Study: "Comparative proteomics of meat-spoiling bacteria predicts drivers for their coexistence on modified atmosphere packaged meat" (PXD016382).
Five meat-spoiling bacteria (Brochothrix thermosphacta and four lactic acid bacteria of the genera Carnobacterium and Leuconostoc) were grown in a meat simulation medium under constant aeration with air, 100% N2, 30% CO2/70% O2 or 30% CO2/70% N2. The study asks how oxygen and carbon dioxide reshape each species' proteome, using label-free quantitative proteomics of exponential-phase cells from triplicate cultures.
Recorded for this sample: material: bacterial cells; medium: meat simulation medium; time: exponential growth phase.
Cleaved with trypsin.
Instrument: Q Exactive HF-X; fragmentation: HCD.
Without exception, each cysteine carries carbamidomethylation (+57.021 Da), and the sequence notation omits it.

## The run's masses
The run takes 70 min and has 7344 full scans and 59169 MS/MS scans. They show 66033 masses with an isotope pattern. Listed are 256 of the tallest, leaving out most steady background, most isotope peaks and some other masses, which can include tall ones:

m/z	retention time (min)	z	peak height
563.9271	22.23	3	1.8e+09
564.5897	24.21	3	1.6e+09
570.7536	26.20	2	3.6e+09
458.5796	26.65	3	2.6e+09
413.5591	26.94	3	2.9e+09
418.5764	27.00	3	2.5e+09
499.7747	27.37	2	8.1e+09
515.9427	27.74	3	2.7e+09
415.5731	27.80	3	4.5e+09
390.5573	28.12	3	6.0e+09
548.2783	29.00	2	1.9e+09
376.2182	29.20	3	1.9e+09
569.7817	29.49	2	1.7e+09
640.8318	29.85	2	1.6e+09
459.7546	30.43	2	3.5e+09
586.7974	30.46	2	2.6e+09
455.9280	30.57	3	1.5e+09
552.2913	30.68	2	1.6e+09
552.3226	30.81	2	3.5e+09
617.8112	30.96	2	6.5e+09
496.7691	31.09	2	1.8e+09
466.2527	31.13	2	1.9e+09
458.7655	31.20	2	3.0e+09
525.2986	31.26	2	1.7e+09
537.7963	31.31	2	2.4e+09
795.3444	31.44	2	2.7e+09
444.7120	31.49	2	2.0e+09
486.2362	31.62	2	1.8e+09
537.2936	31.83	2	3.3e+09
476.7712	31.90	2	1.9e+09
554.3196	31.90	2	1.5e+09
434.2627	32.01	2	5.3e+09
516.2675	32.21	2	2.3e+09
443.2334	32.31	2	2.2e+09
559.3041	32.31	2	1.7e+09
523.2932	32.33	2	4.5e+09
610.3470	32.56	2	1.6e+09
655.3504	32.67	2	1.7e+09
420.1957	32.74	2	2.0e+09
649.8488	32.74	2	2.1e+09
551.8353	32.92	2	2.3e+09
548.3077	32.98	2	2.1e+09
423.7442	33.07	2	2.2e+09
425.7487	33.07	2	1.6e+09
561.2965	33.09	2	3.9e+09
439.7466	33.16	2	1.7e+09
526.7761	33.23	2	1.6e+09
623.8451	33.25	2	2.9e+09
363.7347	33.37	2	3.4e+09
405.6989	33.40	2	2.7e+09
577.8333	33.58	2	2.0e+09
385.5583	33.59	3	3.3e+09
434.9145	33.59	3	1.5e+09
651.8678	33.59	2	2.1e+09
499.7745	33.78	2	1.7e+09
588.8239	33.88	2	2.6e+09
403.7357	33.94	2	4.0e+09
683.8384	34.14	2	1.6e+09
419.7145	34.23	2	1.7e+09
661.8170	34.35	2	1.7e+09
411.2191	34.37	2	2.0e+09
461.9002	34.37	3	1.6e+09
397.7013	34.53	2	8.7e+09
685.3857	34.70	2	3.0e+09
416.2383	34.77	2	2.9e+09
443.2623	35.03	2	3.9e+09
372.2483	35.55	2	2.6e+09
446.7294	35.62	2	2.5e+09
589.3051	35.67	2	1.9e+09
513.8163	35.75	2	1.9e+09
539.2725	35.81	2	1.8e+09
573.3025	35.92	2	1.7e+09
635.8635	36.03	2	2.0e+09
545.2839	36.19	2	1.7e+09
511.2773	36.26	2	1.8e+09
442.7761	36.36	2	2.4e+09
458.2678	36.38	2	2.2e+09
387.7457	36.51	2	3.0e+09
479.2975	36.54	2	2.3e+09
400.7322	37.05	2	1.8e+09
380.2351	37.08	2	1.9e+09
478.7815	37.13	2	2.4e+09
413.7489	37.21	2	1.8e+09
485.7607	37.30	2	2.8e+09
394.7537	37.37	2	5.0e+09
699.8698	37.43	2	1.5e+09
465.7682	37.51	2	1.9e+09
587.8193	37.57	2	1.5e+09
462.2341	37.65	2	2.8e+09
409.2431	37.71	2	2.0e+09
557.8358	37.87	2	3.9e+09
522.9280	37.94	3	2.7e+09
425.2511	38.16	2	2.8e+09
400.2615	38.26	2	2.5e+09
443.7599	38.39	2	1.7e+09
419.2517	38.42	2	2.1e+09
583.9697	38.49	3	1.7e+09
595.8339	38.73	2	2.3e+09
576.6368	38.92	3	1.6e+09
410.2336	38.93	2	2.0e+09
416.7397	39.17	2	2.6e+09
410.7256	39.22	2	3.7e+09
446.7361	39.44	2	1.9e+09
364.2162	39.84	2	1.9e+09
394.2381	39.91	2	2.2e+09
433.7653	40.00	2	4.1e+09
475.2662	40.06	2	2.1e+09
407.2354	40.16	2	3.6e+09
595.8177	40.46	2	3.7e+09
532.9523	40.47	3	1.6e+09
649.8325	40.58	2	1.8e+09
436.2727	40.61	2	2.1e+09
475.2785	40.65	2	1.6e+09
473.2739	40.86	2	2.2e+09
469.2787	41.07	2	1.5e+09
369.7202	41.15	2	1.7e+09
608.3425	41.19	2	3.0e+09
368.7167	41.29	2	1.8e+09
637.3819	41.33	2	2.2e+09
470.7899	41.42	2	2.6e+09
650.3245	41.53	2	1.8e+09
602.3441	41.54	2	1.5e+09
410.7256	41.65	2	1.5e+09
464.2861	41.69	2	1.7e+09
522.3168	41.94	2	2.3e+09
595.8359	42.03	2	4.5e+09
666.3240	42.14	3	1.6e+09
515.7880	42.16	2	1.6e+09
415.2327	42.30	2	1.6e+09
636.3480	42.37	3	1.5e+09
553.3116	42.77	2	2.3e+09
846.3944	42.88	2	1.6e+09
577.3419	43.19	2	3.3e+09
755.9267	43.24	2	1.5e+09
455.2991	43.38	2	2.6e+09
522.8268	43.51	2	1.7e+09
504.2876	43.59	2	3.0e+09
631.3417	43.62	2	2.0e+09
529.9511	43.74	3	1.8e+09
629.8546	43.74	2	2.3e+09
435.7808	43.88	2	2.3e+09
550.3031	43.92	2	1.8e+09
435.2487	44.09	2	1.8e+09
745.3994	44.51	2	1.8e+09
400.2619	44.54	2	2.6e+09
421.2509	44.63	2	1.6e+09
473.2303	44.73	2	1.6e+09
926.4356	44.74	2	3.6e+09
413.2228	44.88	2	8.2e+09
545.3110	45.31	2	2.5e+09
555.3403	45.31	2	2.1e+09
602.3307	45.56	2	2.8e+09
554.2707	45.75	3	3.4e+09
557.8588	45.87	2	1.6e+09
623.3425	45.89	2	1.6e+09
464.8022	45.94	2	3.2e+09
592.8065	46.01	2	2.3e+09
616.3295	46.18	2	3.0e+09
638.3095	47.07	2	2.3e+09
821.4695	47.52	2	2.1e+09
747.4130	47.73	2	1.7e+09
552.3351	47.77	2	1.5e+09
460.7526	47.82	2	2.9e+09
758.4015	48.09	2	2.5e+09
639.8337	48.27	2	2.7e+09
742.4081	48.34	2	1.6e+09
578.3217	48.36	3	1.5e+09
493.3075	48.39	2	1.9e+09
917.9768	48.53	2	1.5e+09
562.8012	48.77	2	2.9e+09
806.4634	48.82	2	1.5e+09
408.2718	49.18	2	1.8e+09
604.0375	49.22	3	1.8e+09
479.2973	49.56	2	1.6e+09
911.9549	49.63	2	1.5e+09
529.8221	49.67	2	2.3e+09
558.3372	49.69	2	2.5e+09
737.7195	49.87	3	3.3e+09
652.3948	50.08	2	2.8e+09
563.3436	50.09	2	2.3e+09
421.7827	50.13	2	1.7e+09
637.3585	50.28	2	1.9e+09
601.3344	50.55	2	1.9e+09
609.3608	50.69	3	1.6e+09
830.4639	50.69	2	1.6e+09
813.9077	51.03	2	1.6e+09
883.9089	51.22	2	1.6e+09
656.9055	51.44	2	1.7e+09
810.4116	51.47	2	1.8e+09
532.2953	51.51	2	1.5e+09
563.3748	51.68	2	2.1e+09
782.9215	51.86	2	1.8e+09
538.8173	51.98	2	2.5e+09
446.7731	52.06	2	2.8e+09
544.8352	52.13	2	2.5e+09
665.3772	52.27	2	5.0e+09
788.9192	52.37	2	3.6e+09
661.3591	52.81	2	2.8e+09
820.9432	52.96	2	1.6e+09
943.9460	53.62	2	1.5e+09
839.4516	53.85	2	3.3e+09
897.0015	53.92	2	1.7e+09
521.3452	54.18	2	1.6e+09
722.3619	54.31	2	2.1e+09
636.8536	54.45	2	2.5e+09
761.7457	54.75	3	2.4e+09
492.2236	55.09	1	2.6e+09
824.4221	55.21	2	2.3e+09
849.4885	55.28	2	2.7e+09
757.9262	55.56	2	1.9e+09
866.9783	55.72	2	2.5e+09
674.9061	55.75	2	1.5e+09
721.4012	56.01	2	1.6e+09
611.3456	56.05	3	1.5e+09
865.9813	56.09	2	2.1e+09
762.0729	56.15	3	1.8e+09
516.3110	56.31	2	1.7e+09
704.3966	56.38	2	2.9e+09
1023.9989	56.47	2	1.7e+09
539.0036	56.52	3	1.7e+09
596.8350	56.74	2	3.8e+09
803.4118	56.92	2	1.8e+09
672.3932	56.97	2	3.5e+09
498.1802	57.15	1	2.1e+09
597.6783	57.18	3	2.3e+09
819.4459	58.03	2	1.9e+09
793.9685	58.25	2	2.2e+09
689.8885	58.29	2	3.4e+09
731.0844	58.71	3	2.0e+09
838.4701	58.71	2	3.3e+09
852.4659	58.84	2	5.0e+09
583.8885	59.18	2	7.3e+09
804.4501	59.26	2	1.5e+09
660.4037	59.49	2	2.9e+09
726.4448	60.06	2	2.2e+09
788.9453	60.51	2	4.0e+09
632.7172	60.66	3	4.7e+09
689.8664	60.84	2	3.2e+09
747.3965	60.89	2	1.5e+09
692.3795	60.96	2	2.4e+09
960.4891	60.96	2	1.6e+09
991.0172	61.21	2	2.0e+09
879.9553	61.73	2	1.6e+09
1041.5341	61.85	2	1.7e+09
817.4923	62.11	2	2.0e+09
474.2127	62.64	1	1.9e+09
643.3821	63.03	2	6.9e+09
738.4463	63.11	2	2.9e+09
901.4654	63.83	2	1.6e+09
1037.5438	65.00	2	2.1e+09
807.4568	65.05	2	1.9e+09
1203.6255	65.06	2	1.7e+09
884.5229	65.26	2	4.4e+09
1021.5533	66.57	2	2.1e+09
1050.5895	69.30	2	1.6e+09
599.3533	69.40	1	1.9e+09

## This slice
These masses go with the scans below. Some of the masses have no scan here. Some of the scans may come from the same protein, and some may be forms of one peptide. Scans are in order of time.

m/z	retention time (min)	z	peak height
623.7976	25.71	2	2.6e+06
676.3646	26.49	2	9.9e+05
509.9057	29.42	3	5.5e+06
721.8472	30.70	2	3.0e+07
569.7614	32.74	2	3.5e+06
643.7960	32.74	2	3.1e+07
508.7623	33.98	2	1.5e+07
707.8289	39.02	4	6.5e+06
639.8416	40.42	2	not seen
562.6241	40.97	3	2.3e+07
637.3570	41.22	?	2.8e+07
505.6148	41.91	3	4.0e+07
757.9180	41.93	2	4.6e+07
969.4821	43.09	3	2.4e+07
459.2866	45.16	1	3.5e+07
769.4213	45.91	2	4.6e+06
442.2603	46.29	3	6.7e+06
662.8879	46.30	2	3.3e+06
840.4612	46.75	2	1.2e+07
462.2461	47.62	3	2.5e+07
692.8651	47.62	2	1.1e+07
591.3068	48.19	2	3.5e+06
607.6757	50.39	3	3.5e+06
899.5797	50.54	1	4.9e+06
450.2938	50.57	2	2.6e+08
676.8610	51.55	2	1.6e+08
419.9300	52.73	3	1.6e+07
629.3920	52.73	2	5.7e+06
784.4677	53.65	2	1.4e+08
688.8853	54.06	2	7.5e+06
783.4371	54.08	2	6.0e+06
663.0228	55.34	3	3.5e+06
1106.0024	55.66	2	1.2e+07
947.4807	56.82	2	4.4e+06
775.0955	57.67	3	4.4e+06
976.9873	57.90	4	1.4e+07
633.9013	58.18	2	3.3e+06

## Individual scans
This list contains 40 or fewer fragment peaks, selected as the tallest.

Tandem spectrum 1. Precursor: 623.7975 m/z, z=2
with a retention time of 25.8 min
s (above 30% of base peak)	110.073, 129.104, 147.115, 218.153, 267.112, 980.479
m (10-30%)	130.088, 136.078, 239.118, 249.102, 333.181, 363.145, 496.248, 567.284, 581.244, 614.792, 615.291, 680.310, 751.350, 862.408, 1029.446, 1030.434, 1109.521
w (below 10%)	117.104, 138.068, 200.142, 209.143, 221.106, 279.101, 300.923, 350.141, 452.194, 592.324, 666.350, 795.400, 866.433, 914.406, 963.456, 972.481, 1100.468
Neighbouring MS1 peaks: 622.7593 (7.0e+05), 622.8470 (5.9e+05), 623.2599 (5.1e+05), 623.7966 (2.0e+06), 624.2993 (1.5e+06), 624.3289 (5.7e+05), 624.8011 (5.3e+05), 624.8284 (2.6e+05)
Plausible peptides:
1) HENAEVAYDAK, 0.99
From: Bifunctional glyoxylate/hydroxypyruvate reductase B (CNY62_03675, A0A1D2LQ16)
Peak assignments: imm. H 110.073, y1-H2O 129.104, y1-NH3 130.088, imm. Y 136.078, y1 147.115, y2-H2O 200.142, y2 218.153, a2 239.118, b2-H2O 249.102, b2 267.112, int YD 279.101, y3 333.181, int AYD 350.141, b3-H2O 363.145, b4 452.194, y4 496.248, y5 567.284, b5 581.244, p-H2O++ 614.792, p-NH3++ 615.291, y6 666.350, b6 680.310, b7 751.350, y7 795.400, y8 866.433, b8 914.406, y9-NH3 963.456, y9 980.479, b9 1029.446, b10 1100.468, y10 1109.521

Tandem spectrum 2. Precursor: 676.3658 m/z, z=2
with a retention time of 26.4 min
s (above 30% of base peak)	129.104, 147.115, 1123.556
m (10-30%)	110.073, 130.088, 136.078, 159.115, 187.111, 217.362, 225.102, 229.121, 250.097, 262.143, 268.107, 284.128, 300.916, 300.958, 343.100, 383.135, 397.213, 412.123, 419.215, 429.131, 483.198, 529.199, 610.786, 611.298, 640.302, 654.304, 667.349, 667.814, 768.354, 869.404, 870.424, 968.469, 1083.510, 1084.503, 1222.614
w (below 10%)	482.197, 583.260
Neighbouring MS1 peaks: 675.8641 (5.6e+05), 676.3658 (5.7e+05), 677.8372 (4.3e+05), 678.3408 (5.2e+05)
Plausible peptides:
1) KVNQLQGSAYDK via the M+1 peak, 0.99
From: HTH araC/xylS-type domain-containing protein (CNY62_05685, A0A1D2LGH7)
Peak assignments: y1-H2O 129.104, y1-NH3 130.088, imm. Y 136.078, y1 147.115, y2 262.143, y6 640.302, p-NH3++ 667.349, y7 768.354, y10 1123.556, y11 1222.614

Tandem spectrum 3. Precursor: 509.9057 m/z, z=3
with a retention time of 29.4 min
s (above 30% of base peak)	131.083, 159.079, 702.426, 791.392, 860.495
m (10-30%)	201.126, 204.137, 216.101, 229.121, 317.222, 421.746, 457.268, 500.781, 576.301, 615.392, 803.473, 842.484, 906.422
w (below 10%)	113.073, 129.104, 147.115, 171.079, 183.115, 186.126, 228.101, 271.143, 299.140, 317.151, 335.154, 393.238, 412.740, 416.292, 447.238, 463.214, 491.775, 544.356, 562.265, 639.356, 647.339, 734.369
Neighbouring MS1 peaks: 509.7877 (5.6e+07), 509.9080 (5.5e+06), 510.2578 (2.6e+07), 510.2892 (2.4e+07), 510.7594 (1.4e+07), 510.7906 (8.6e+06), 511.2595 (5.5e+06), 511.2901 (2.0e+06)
Plausible peptides:
1) HPAALDM[Oxidation]DVDNTGR, 0.60
2) other, 0.40
From: Formate--tetrahydrofolate ligase (fhs, A0A2X0RNJ5), if the peptide is right
Peak assignments: y4 447.238, y5 562.265

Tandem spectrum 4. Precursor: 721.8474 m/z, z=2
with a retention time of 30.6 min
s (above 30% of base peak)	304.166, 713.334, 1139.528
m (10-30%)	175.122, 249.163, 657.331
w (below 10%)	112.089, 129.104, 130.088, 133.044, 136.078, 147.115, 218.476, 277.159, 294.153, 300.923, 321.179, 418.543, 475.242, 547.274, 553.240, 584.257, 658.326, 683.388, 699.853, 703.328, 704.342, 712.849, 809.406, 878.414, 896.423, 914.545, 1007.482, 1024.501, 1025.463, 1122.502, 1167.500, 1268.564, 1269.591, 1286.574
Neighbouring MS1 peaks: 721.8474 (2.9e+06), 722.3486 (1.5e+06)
Plausible peptides:
1) RFNEYVSQDER, 0.80
2) RNFEYVSQDER, 0.20
From: Methyltransferase (CNY62_01220, A0A291KD83), if the peptide is right
Peak assignments (best match): imm. R-NH3 112.089, imm. Y 136.078, y1 175.122, y2 304.166, b4 547.274, p-H2O++ 712.849, p-NH3++ 713.334, b6 809.406, b7-H2O 878.414, b7 896.423, b8-NH3 1007.482, b8 1024.501, y8 1025.463, b9-NH3 1122.502, b9 1139.528, b10 1268.564, y10 1286.574

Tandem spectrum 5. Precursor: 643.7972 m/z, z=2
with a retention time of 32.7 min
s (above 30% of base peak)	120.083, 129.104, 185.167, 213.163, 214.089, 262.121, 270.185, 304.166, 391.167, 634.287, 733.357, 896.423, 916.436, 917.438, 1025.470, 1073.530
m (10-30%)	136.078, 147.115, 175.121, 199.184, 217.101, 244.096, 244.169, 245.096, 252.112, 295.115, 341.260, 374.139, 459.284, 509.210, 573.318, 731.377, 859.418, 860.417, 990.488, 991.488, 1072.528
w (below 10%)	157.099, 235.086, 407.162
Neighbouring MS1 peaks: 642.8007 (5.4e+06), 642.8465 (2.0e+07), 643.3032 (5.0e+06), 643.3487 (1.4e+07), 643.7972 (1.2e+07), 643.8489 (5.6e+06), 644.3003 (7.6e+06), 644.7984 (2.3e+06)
Plausible peptides:
1) FNEYVSQDER, 0.99
From: Methyltransferase (CNY62_01220, A0A291KD83)
Peak assignments: imm. F 120.083, imm. Y 136.078, y1 175.121, int NE 244.096, b2-NH3 245.096, b2 262.121, y2 304.166, b3-NH3 374.139, b3 391.167, int NEY 407.162, y5 634.287, y6 733.357, y7 896.423, y8 1025.470

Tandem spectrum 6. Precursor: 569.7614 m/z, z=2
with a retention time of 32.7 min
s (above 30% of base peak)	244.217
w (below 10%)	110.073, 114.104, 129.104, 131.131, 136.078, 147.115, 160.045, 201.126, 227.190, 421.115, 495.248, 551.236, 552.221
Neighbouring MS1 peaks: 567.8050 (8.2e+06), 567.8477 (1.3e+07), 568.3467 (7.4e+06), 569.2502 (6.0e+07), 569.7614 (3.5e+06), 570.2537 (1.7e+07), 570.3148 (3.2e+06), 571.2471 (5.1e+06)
Plausible peptides:
1) VYMNCWHK via the M+1 peak, 0.35
2) other, 0.65
From: Putative DNA polymerase III subunit epsilon (BTBSAS_20074, A0A2X0QHY3), if the peptide is right
Peak assignments: imm. H 110.073, imm. Y 136.078, y1 147.115

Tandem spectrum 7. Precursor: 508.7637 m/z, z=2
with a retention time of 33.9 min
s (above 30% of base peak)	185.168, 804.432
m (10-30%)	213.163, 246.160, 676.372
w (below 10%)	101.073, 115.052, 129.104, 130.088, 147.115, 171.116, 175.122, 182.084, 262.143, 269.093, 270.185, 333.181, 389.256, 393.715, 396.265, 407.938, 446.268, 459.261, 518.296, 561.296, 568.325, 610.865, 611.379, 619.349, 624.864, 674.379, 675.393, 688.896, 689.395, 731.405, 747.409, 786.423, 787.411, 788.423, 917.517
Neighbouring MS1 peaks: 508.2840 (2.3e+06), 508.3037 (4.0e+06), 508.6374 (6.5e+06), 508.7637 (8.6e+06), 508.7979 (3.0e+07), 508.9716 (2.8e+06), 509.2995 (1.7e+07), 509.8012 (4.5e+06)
Plausible peptides:
1) GGNGGLDLADK, 0.90
From: Formate--tetrahydrofolate ligase (fhs, A0A2X0RNJ5)
Peak assignments: b2 115.052, y1-H2O 129.104, y1-NH3 130.088, y1 147.115, y2 262.143, b4-NH3 269.093, y3 333.181, y4 446.268, y5 561.296, y6 674.379, y7 731.405, y8 788.423
Probably mixed in: VIGAGTETIR, 2+, precursor 508.80. Ions: y1 175.122, b2 213.163, b3 270.185, y3 389.256, y5 619.349, y6 676.372, y7 747.409, y8 804.432, y9 917.517

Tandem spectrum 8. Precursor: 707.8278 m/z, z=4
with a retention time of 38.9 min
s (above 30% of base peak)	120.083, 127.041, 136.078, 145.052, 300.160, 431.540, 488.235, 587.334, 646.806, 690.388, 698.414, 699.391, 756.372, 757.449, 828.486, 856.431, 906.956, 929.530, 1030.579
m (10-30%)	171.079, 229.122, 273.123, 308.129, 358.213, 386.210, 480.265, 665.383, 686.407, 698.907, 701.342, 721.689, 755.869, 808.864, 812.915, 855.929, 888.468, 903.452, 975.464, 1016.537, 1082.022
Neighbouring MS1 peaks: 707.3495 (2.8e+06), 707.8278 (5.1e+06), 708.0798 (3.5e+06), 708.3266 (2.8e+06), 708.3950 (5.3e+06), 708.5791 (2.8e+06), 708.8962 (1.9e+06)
Plausible peptides: no reliable match

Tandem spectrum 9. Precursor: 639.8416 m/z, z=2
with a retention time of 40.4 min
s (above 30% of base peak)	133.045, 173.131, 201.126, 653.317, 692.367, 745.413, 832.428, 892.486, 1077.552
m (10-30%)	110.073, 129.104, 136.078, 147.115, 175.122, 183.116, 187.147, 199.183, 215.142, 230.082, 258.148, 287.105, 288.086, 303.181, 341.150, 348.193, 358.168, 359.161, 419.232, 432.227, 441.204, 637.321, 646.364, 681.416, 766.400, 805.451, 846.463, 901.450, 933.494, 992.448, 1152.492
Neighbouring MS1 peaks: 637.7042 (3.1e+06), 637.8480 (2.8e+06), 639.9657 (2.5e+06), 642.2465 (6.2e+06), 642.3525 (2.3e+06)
Plausible peptides: not identified

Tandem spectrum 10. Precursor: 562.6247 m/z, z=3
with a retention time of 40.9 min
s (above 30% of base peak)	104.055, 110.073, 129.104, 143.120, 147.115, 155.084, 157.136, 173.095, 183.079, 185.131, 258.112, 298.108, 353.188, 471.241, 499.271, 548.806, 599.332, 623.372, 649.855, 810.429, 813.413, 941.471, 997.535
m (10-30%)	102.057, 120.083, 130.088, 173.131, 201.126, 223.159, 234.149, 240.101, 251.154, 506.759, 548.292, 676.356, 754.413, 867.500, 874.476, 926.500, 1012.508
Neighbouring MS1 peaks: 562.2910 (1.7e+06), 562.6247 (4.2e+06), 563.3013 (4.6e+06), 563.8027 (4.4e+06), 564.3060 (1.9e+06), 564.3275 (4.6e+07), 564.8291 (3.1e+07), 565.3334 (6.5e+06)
Plausible peptides: unidentified

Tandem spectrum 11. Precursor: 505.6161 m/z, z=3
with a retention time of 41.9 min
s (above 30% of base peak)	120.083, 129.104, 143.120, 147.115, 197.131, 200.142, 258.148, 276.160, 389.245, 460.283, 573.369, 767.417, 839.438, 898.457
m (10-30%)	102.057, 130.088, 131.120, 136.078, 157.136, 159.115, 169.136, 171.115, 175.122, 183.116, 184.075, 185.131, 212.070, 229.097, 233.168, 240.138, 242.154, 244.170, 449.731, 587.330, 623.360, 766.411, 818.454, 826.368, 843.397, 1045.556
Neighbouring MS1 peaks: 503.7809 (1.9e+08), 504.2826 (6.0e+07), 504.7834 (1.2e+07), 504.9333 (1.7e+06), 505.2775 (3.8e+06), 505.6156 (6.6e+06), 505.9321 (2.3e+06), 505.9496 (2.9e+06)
Plausible peptides:
1) NNLKEEDVLALEK, 0.99
From: Formate--tetrahydrofolate ligase (fhs, A0A2X0RNJ5)
Peak assignments: imm. E 102.057, y1-H2O 129.104, y1-NH3 130.088, y1 147.115, b2-NH3 212.070, b2 229.097, y2-H2O 258.148, y2 276.160, y3 389.245, y4 460.283, y5 573.369, y10++ 587.330, b7-NH3 826.368, b7 843.397, y9 1045.556

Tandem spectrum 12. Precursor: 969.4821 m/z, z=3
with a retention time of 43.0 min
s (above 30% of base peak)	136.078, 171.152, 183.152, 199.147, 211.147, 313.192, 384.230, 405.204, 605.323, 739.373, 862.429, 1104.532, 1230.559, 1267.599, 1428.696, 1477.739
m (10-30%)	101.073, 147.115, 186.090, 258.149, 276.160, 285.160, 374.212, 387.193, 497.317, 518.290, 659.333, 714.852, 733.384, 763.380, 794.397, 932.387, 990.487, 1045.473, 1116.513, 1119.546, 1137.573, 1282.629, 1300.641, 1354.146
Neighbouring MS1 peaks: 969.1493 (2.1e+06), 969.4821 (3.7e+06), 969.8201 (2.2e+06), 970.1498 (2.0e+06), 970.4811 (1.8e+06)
Plausible peptides:
1) VVNAIDEHTGTYQPIYNQEQSIEEK via the M+1 peak, 0.90
Peak assignments: imm. Q 101.073, imm. Y 136.078, y1 147.115, a2 171.152, int PI-CO 183.152, int NA 186.090, b2 199.147, int PI 211.147, y2-H2O 258.149, y2 276.160, int VNA 285.160, b3 313.192, int PIY 374.212, b4 384.230, y3-H2O 387.193, y3 405.204, b5 497.317, y4 518.290, y5 605.323, b13++ 714.852, y6 733.384, y12++ 739.373, b14++ 763.380, y13-H2O++ 794.397, y7 862.429, y8 990.487, y9 1104.532, b11 1137.573, y10 1267.599, b12-H2O 1282.629, b12 1300.641, y23++ 1354.146, b13 1428.696, y12 1477.739

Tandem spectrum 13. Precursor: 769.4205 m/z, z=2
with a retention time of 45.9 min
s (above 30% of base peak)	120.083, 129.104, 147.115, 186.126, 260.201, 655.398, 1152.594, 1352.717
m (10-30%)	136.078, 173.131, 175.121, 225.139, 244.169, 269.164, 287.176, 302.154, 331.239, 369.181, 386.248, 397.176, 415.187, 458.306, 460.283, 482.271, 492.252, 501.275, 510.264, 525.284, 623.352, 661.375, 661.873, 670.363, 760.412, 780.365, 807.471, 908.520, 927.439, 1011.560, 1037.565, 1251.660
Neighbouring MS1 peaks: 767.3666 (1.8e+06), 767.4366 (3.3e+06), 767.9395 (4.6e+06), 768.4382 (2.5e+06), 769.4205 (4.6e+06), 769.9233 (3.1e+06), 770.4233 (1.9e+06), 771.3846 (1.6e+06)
Plausible peptides:
1) GKTVDETALYEALK, 0.99
From: Bifunctional glyoxylate/hydroxypyruvate reductase B (CNY62_03675, A0A1D2LQ16)
Peak assignments: y1-H2O 129.104, imm. Y 136.078, y1 147.115, b2 186.126, y2 260.201, b3-H2O 269.164, b3 287.176, y3 331.239, b4 386.248, y4 460.283, b5 501.275, y5 623.352, p-H2O++ 760.412, y7 807.471, y8 908.520, y9 1037.565, y10 1152.594, y11 1251.660, y12 1352.717

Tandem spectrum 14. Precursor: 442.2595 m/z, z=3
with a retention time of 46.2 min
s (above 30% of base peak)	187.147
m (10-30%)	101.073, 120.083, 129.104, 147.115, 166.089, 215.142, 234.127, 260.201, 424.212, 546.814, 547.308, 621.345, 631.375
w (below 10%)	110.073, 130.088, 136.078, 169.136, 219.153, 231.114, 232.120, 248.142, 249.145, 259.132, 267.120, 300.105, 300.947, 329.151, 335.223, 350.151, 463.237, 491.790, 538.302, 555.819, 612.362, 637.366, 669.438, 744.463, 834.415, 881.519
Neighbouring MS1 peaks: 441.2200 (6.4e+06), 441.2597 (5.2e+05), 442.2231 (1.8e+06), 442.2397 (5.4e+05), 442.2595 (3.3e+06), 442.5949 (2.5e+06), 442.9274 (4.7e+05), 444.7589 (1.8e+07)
Plausible peptides:
1) TIQTHLLEELK, 0.99
From: Bifunctional glyoxylate/hydroxypyruvate reductase B (CNY62_03675, A0A1D2LQ16)
Peak assignments: imm. Q 101.073, imm. H 110.073, y1-H2O 129.104, y1-NH3 130.088, y1 147.115, a2 187.147, b2 215.142, y2 260.201, y8++ 491.790, y9-H2O++ 546.814, y9-NH3++ 547.308, y9++ 555.819, y10++ 612.362, y5 631.375, y6 744.463, y7 881.519

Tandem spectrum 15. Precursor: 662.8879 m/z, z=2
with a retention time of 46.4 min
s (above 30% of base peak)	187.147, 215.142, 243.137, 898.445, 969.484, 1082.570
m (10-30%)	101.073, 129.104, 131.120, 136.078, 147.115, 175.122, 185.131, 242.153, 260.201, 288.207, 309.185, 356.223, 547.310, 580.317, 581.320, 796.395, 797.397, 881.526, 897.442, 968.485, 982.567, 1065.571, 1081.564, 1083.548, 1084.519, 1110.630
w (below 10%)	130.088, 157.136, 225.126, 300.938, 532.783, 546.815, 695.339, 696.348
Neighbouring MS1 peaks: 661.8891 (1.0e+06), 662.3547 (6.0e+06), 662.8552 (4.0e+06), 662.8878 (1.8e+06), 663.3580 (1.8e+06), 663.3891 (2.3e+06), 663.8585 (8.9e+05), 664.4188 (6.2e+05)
The same neutral mass as scan 14, in a different charge state and at about the same time. Shared peaks include scan 14's b2, y1, y2 and y7.
Plausible peptides:
1) TIQTHLLEELK, 0.99
From: Bifunctional glyoxylate/hydroxypyruvate reductase B (CNY62_03675, A0A1D2LQ16)
Peak assignments: imm. Q 101.073, y1-H2O 129.104, y1-NH3 130.088, y1 147.115, a2 187.147, b2 215.142, y2 260.201, y9-H2O++ 546.815, y9-NH3++ 547.310, b10-NH3++ 581.320, y7 881.526, y8 982.567, b9 1065.571, y9 1110.630
Probably mixed in: LELATTDEYIR, 2+, precursor 662.35. Ions: y1 175.122, b2 243.137, y2 288.207, b3 356.223, y4 580.317, y6 796.395, y7 897.442, y8 968.485, y9 1081.564

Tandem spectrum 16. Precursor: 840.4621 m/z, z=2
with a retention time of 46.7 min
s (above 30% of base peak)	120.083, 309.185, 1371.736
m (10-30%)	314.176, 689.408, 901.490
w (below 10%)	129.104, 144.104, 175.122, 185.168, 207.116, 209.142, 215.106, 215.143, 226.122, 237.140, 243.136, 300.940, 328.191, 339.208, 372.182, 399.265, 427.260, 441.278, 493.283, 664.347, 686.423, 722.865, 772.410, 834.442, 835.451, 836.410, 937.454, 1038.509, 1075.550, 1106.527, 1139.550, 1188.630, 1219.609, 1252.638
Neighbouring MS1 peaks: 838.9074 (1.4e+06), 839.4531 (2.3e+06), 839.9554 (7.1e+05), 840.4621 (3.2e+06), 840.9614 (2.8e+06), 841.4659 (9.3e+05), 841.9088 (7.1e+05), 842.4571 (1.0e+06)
Plausible peptides:
1) VDVIITTTGDGM[Oxidation]TLAR via the M+1 peak, 0.90
From: Methyltransferase (CNY62_01220, A0A291KD83)
Peak assignments: y1 175.122, b2 215.106, b3 314.176, a4 399.265, b4 427.260, y6 664.347, y8-CH4SO 772.410, y8 836.410, y9 937.454, y10 1038.509, y11-CH4SO 1075.550, y11 1139.550, b12 1219.609, y12 1252.638

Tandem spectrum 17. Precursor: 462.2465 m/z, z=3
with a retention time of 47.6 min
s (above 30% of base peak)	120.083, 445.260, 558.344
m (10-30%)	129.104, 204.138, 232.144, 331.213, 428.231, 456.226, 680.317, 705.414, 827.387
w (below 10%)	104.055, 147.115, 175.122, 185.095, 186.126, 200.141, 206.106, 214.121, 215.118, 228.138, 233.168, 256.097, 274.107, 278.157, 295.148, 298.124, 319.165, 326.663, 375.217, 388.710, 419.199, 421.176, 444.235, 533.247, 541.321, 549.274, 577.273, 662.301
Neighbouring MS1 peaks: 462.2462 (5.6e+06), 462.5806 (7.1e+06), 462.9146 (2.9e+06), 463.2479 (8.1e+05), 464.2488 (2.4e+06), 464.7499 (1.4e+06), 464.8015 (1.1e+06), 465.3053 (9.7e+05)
Plausible peptides:
1) MKDSAFFINVGR, 0.98
From: Bifunctional glyoxylate/hydroxypyruvate reductase B (CNY62_03675, A0A1D2LQ16)
Peak assignments: imm. M 104.055, imm. F 120.083, y1 175.122, int NV-CO 186.126, int IN-CO 200.141, int NV 214.121, y2-NH3 215.118, int IN 228.138, y2 232.144, int DSA-H2O 256.097, int DSA 274.107, int FF 295.148, y3 331.213, int DSAF 421.176, y4-NH3 428.231, y4 445.260, b5 533.247, y5-NH3 541.321, y5 558.344, b6-H2O 662.301, b6 680.317, y6 705.414, b7 827.387

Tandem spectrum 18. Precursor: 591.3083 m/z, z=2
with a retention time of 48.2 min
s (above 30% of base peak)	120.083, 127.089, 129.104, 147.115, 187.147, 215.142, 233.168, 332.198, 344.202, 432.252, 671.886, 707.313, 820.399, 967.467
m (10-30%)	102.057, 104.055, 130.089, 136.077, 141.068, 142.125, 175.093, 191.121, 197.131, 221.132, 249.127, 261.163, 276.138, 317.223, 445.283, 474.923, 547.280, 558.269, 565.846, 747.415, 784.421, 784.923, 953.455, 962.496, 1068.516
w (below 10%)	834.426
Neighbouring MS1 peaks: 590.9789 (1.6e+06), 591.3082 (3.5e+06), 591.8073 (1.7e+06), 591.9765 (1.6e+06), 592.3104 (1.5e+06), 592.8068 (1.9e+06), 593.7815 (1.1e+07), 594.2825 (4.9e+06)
Plausible peptides:
1) ITFICN[Deamidated]DGLK, 0.99
From: Methyltransferase (CNY62_01220, A0A291KD83)
Peak assignments: imm. F 120.083, y1-H2O 129.104, y1-NH3 130.089, y1 147.115, a2 187.147, b2-H2O 197.131, b2 215.142, int TF-CO 221.132, int FI-CO 233.168, int TF 249.127, int FI 261.163, y3 317.223, b3-H2O 344.202, y4 432.252, y5 547.280, y6 707.313, y7 820.399, y8 967.467, y9 1068.516

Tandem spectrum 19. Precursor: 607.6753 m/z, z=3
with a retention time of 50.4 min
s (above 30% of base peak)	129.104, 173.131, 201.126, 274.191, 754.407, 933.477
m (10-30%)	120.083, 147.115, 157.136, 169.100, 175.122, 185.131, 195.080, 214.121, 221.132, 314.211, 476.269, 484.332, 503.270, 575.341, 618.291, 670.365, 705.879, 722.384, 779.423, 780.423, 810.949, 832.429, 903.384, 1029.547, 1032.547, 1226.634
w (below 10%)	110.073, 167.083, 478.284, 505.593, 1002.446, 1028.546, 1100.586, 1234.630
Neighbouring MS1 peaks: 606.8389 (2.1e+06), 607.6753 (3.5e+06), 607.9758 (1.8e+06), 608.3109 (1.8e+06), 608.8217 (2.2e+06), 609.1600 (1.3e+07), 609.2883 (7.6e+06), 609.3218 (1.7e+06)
Plausible peptides:
1) SIIPAIGHVTTIDNDVR, 0.99
From: Methyltransferase (CNY62_01220, A0A291KD83)
Peak assignments: imm. H 110.073, int AI-CO 157.136, int PA 169.100, a2 173.131, y1 175.122, int AI 185.131, b2 201.126, y2 274.191, b3 314.211, int PAIGH 476.269, y4 503.270, int PAIGHV 575.341, y5 618.291, y12++ 670.365, y13++ 705.879, y14++ 754.407, y15++ 810.949, y7 832.429, y8 933.477, y9 1032.547, y11 1226.634

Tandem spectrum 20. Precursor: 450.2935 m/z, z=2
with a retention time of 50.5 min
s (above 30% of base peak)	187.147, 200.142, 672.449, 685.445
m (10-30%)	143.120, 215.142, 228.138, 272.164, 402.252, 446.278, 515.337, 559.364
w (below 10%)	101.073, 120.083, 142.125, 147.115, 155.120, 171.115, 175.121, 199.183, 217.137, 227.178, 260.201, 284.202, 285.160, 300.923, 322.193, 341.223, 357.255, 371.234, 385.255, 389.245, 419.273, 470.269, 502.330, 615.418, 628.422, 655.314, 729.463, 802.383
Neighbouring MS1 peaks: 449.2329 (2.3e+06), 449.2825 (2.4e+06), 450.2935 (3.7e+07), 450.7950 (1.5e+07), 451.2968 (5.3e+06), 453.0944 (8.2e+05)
Plausible peptides:
1) TIGIIGLGR, 0.99
From: Bifunctional glyoxylate/hydroxypyruvate reductase B (CNY62_03675, A0A1D2LQ16)
Peak assignments: int IG-CO 143.120, int IG 171.115, y1 175.121, a2 187.147, int II-CO 199.183, b2 215.142, int II 227.178, int GLG 228.138, b3 272.164, int IGI 284.202, int GIIG 341.223, y4 402.252, y5 515.337, y6 628.422, y7 685.445

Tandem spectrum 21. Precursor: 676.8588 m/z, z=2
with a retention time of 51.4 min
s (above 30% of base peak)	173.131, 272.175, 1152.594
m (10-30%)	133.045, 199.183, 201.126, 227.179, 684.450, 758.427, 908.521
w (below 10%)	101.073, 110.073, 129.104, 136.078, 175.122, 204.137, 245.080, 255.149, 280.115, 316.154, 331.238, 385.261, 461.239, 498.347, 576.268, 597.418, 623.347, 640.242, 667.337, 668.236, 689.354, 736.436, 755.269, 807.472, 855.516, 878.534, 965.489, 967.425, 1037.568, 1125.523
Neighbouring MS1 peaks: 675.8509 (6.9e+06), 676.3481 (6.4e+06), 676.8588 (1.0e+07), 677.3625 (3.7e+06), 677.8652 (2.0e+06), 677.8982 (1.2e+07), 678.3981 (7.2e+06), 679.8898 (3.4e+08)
Against scan 13, the neutral mass is about 185.12 Da lighter. Shared peaks include scan 13's y3, y5, y7, y8, y9 and y10. Moved by the same mass: that scan's b4 to 201.126 (b2 here), b5 to 316.154 (b3 here).
Plausible peptides:
1) TVDETALYEALK, 0.99
From: Bifunctional glyoxylate/hydroxypyruvate reductase B (CNY62_03675, A0A1D2LQ16)
Peak assignments: y1-H2O 129.104, imm. Y 136.078, a2 173.131, b2 201.126, int DE 245.080, b3 316.154, y3 331.238, y5 623.347, y6 736.436, y7 807.472, y8 908.521, y9 1037.568, y10 1152.594

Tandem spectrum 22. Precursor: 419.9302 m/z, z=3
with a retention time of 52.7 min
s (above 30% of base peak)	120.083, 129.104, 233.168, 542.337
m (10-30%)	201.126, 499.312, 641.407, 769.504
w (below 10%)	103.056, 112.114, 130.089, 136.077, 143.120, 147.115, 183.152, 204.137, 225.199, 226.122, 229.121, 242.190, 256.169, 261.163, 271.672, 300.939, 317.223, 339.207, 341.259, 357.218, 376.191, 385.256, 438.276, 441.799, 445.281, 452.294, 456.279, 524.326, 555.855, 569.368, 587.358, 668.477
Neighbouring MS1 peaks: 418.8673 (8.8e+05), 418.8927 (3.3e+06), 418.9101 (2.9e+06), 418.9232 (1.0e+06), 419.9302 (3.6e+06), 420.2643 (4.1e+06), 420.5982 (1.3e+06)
Plausible peptides:
1) FLDIKVPQLGK, 0.99
From: Formate--tetrahydrofolate ligase (fhs, A0A2X0RNJ5)
Peak assignments: imm. F 120.083, y1-H2O 129.104, y1-NH3 130.089, y1 147.115, int LD-CO 201.126, y2 204.137, int PQ 226.122, int LD 229.121, a2 233.168, int IK 242.190, b2 261.163, y5++ 271.672, y3 317.223, int PQL 339.207, int IKV 341.259, int DIK 357.218, b3 376.191, y7++ 385.256, int VPQL 438.276, y8++ 441.799, y4 445.281, y9++ 499.312, y5 542.337, y10++ 555.855, y6 641.407, y7 769.504

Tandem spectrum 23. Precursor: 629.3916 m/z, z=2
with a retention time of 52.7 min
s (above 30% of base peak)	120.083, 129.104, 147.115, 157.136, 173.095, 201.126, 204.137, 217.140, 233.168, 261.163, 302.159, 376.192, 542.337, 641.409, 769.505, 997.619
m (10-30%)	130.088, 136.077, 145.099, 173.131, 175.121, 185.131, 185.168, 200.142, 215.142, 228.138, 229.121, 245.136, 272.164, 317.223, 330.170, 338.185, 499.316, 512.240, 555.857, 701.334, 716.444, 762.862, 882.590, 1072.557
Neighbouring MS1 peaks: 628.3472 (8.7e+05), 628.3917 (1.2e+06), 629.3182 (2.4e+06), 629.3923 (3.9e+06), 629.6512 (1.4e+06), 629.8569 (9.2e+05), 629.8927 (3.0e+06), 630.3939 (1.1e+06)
Same neutral mass as scan 22, in a different charge state and at about the same time. Recurring here: scan 22's y1, y2, y3, y5, y6, y7, y9++ and y10++.
Plausible peptides:
1) FLDIKVPQLGK, 0.99
From: Formate--tetrahydrofolate ligase (fhs, A0A2X0RNJ5)
Peak assignments: imm. F 120.083, y1-H2O 129.104, y1-NH3 130.088, y1 147.115, int LD-CO 201.126, y2 204.137, int LD 229.121, a2 233.168, b2 261.163, y3 317.223, b3 376.192, y9++ 499.316, y5 542.337, y10++ 555.857, y6 641.409, b6 716.444, y7 769.505, y8 882.590, y9 997.619

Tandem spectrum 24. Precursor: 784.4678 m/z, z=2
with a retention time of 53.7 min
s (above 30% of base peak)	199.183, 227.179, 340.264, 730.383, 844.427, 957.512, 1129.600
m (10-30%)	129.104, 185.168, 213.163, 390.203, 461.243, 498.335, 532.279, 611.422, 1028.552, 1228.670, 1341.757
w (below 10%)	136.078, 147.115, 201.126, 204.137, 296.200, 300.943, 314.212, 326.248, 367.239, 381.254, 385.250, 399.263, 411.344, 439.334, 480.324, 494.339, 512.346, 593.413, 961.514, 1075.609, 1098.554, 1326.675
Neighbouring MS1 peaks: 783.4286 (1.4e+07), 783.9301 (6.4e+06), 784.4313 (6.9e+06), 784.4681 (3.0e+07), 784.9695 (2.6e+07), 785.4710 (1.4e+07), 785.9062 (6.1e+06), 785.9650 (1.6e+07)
Plausible peptides:
1) LILVTAINPTAAGEGK, 0.99
From: Formate--tetrahydrofolate ligase (fhs, A0A2X0RNJ5)
Peak assignments: y1-H2O 129.104, y1 147.115, int LV-CO 185.168, a2 199.183, int VT 201.126, y2 204.137, int LV 213.163, b2 227.179, int LVT-H2O 296.200, int LVT 314.212, int ILV 326.248, b3 340.264, int LVTA 385.250, y4 390.203, b4 439.334, y5 461.243, y6 532.279, b6-H2O 593.413, b6 611.422, y8 730.383, y9 844.427, y10 957.512, y11 1028.552, y12 1129.600, y13 1228.670, y14 1341.757

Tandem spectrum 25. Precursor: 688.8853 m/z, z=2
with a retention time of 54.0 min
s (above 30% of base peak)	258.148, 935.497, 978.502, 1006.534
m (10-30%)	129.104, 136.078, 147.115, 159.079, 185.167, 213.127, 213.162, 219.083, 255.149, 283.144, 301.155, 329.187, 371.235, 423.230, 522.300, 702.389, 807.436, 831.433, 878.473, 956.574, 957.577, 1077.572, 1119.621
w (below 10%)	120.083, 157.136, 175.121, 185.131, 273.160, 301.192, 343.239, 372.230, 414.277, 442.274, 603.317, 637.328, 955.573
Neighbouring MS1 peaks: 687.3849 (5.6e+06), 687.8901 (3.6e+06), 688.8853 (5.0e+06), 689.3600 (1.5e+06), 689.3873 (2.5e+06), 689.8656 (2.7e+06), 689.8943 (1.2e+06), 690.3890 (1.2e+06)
Plausible peptides:
1) TGVIAGAGLDVFEK, 0.99
From: Bifunctional glyoxylate/hydroxypyruvate reductase B (CNY62_03675, A0A1D2LQ16)
Peak assignments: imm. F 120.083, y1-H2O 129.104, y1 147.115, int IA-CO 157.136, b2 159.079, int IA 185.131, int VI-CO 185.167, int VI 213.162, b3 258.148, a4 343.239, b4 371.235, a5 414.277, y3 423.230, b5 442.274, y4 522.300, y5 637.328, y7 807.436, y8 878.473, y9 935.497, y10 1006.534, y11 1119.621
Probably mixed in: GGSVVFEVEEGLR, 2+, precursor 689.36. Ions: y1 175.121, b4 301.155, y5 603.317, y6 702.389, y7 831.433, y8 978.502, y9 1077.572

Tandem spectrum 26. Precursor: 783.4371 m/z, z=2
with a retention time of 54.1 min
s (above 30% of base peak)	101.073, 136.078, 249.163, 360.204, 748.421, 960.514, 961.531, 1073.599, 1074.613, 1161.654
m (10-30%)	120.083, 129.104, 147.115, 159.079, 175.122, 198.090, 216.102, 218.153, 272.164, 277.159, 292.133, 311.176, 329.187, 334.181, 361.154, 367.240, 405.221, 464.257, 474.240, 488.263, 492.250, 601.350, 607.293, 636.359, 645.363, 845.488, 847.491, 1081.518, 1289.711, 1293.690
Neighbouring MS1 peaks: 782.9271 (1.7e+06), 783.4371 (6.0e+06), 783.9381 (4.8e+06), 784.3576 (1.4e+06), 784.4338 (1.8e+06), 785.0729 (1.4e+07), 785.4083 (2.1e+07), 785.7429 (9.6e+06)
Plausible peptides:
1) LYQSINVFLQGQR, 0.99
From: Putative DNA polymerase III subunit epsilon (BTBSAS_20074, A0A2X0QHY3)
Peak assignments: imm. Q 101.073, imm. F 120.083, imm. Y 136.078, y1 175.122, int QS-H2O 198.090, int QS 216.102, a2 249.163, b2 277.159, int YQ 292.133, y3 360.204, b3 405.221, a4 464.257, b4-H2O 474.240, y4 488.263, b4 492.250, y5 601.350, y11-H2O++ 636.359, y11++ 645.363, y6 748.421, y7 847.491, y8 961.531, y9 1074.613, y10 1161.654, y11 1289.711
Probably mixed in: SALGYIDTVNEAIAK, 2+, precursor 782.93. Ions: y1 147.115, b2 159.079, y2 218.153, b3 272.164, b4 329.187, y8 845.488, y9 960.514, y10 1073.599, y12 1293.690

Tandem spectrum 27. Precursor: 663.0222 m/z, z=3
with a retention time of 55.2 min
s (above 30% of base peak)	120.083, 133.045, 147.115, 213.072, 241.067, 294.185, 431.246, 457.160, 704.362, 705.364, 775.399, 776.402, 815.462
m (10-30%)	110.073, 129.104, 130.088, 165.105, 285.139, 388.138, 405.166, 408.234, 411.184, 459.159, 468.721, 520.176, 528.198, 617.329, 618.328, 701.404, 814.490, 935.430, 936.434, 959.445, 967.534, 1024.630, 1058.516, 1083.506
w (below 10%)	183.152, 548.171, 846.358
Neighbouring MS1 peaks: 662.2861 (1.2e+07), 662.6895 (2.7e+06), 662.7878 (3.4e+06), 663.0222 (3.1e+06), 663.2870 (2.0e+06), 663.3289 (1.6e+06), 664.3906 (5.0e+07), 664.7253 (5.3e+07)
Plausible peptides:
1) KESEQDELVLPLEEISK via the M+1 peak, 0.85
2) other, 0.15
From: Uncharacterized protein (CNY62_01375, A0A1D2KSW1)
Peak assignments: y1-H2O 129.104, y1-NH3 130.088, y1 147.115, y7++ 408.234, y7 815.462, b7 846.358, b8 959.445, b9 1058.516

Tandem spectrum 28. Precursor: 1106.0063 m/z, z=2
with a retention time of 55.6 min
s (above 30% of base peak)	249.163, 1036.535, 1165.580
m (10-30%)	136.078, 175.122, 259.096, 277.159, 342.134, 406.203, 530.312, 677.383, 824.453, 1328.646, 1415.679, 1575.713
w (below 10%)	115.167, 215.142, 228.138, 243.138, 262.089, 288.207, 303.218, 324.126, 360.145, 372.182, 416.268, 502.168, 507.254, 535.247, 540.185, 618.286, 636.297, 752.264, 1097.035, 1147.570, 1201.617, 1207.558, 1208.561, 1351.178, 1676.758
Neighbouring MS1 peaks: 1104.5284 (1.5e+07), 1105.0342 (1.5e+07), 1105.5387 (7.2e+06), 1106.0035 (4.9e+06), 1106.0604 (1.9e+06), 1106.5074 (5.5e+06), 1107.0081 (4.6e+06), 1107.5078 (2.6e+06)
Plausible peptides:
1) YIEETCSYEPDFFNQIR, 0.99
From: Methyltransferase (CNY62_01220, A0A291KD83)
Peak assignments: imm. Y 136.078, y1 175.122, int IE-CO 215.142, int IE 243.138, a2 249.163, int EE 259.096, int TC 262.089, b2 277.159, y2 288.207, int EPD-H2O 324.126, int EPD 342.134, int EET 360.145, int IEE 372.182, b3 406.203, y3 416.268, a4 507.254, y4 530.312, b4 535.247, int CSYE 540.185, b5-H2O 618.286, b5 636.297, y5 677.383, y6 824.453, y8 1036.535, y9-H2O 1147.570, y9 1165.580, y10 1328.646, y11 1415.679, y12 1575.713, y13 1676.758

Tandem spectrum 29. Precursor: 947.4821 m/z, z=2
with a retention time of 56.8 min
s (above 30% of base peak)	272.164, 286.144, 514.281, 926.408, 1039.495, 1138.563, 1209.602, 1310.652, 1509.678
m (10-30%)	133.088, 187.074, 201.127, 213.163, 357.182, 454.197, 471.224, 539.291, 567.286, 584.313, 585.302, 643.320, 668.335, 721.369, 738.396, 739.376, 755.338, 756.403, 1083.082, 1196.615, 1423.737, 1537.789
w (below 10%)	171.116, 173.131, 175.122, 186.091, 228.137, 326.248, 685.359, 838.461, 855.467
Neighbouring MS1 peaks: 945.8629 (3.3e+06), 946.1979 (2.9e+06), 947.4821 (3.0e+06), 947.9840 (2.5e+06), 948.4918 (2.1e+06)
Plausible peptides: not identified

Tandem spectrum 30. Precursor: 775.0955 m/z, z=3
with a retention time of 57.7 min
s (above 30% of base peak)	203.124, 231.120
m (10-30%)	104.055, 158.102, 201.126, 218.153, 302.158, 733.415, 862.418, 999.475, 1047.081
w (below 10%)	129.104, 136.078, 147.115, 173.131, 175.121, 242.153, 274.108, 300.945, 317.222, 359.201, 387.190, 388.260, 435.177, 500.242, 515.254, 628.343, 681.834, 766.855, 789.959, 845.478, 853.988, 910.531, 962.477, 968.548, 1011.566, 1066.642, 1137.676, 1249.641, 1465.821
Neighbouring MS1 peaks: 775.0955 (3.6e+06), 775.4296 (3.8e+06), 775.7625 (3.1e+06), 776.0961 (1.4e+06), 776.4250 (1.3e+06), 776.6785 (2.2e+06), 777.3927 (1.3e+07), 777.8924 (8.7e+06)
Plausible peptides:
1) MVASDIQIAQEAHLDSILAVAK, 0.99
From: Formate--tetrahydrofolate ligase (fhs, A0A2X0RNJ5)
Peak assignments: imm. M 104.055, y1-H2O 129.104, y1 147.115, y2-NH3 201.126, a2 203.124, y2 218.153, b2 231.120, int IQ 242.153, int ASD 274.108, b3 302.158, y3 317.222, int ASDI 387.190, y4 388.260, y14++ 733.415, y15++ 789.959, y16-NH3++ 845.478, y16++ 853.988, y17++ 910.531, y19++ 1011.566, y20++ 1047.081, y10 1066.642, y11 1137.676, y14 1465.821

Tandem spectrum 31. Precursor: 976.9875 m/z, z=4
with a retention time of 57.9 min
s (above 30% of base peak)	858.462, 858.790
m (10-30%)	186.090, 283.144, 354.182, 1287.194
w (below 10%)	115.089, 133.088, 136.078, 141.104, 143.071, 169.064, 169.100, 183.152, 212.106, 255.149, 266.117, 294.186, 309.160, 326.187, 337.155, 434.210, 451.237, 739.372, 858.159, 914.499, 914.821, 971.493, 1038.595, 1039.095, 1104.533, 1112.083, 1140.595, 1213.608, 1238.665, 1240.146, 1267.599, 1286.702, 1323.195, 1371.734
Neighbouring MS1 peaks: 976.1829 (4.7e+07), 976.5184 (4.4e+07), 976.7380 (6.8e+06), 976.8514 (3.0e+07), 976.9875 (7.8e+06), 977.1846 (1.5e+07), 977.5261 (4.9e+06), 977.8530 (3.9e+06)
Plausible peptides: no confident match

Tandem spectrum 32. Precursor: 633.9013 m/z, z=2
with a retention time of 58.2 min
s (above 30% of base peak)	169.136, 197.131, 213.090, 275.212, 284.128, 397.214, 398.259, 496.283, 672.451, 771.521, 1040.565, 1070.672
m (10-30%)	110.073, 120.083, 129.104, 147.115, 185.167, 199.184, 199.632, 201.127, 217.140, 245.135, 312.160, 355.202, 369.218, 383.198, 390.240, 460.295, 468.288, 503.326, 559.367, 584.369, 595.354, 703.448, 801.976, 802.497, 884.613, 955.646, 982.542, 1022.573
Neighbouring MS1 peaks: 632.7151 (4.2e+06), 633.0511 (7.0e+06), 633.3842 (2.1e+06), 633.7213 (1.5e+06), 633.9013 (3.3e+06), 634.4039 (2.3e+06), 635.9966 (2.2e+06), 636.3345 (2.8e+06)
Plausible peptides:
1) VPDAIVIVATIR, 0.99
From: Formate--tetrahydrofolate ligase (fhs, A0A2X0RNJ5)
Peak assignments: a2 169.136, b2 197.131, int PD 213.090, int PDA 284.128, b3 312.160, a4 355.202, b4 383.198, int PDAI 397.214, y4 460.295, a5 468.288, b5 496.283, y5 559.367, y11++ 584.369, b6 595.354, y6 672.451, y7 771.521, y8 884.613, y9 955.646, y10 1070.672

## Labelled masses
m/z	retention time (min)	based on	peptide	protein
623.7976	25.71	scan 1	HENAEVAYDAK	Bifunctional glyoxylate/hydroxypyruvate reductase B (A0A1D2LQ16)
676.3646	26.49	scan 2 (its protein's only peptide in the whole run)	KVNQLQGSAYDK via the M+1 peak	HTH araC/xylS-type domain-containing protein (A0A1D2LGH7) (rests on one peptide)
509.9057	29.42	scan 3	HPAALDM[Oxidation]DVDNTGR (uncertain)	fhs, if the peptide is right
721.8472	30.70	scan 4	RFNEYVSQDER (uncertain)	Methyltransferase (A0A291KD83), if the peptide is right
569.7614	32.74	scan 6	VYMNCWHK via the M+1 peak (only a guess)	Putative DNA polymerase III subunit epsilon (A0A2X0QHY3), if the peptide is right
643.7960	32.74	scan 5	FNEYVSQDER	Methyltransferase (A0A291KD83)
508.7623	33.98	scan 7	GGNGGLDLADK	fhs
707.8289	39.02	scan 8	unassigned	-
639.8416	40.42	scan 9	unassigned	-
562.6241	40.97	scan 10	unassigned	-
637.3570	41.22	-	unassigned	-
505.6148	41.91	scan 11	NNLKEEDVLALEK	fhs
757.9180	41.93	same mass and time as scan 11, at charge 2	NNLKEEDVLALEK	fhs
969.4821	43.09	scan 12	VVNAIDEHTGTYQPIYNQEQSIEEK via the M+1 peak	-
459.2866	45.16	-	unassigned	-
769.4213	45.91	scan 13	GKTVDETALYEALK	Bifunctional glyoxylate/hydroxypyruvate reductase B (A0A1D2LQ16)
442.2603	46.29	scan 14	TIQTHLLEELK	Bifunctional glyoxylate/hydroxypyruvate reductase B (A0A1D2LQ16)
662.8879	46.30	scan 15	TIQTHLLEELK	Bifunctional glyoxylate/hydroxypyruvate reductase B (A0A1D2LQ16)
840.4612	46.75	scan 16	VDVIITTTGDGM[Oxidation]TLAR via the M+1 peak	Methyltransferase (A0A291KD83)
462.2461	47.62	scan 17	MKDSAFFINVGR	Bifunctional glyoxylate/hydroxypyruvate reductase B (A0A1D2LQ16)
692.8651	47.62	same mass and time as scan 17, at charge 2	MKDSAFFINVGR	Bifunctional glyoxylate/hydroxypyruvate reductase B (A0A1D2LQ16)
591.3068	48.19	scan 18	ITFICN[Deamidated]DGLK	Methyltransferase (A0A291KD83)
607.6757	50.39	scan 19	SIIPAIGHVTTIDNDVR	Methyltransferase (A0A291KD83)
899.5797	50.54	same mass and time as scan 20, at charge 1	TIGIIGLGR	Bifunctional glyoxylate/hydroxypyruvate reductase B (A0A1D2LQ16)
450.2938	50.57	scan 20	TIGIIGLGR	Bifunctional glyoxylate/hydroxypyruvate reductase B (A0A1D2LQ16)
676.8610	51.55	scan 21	TVDETALYEALK	Bifunctional glyoxylate/hydroxypyruvate reductase B (A0A1D2LQ16)
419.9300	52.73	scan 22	FLDIKVPQLGK	fhs
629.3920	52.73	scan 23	FLDIKVPQLGK	fhs
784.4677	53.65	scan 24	LILVTAINPTAAGEGK	fhs
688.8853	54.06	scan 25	TGVIAGAGLDVFEK	Bifunctional glyoxylate/hydroxypyruvate reductase B (A0A1D2LQ16)
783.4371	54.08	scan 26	LYQSINVFLQGQR	Putative DNA polymerase III subunit epsilon (A0A2X0QHY3)
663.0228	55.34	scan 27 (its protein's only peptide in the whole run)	KESEQDELVLPLEEISK via the M+1 peak	Uncharacterized protein (A0A1D2KSW1) (rests on one peptide)
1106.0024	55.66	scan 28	YIEETCSYEPDFFNQIR	Methyltransferase (A0A291KD83)
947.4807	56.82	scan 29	unassigned	-
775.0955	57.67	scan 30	MVASDIQIAQEAHLDSILAVAK	fhs
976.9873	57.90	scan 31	unassigned	-
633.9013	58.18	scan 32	VPDAIVIVATIR	fhs

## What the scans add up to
- Scans 1, 13, 14, 15, 17, 20, 21 and 25: 7 peptides of Bifunctional glyoxylate/hydroxypyruvate reductase B (CNY62_03675, A0A1D2LQ16). These scans cover residues 9-19, 149-157, 182-192 and 229-268 of its 322 residues.
- Scans 5, 16, 18, 19 and 28: 5 peptides of Methyltransferase (CNY62_01220, A0A291KD83). These scans cover residues 13-29, 78-94, 112-121 and 189-214 of its 216 residues. Scan 4 may belong here too.
- Scans 7, 11, 22, 23, 24, 30 and 32: 6 peptides of Formate--tetrahydrofolate ligase (fhs, A0A2X0RNJ5). These scans cover residues 1-22, 58-73, 312-334, 345-357 and 414-424 of its 558 residues. Scan 3 may belong here too.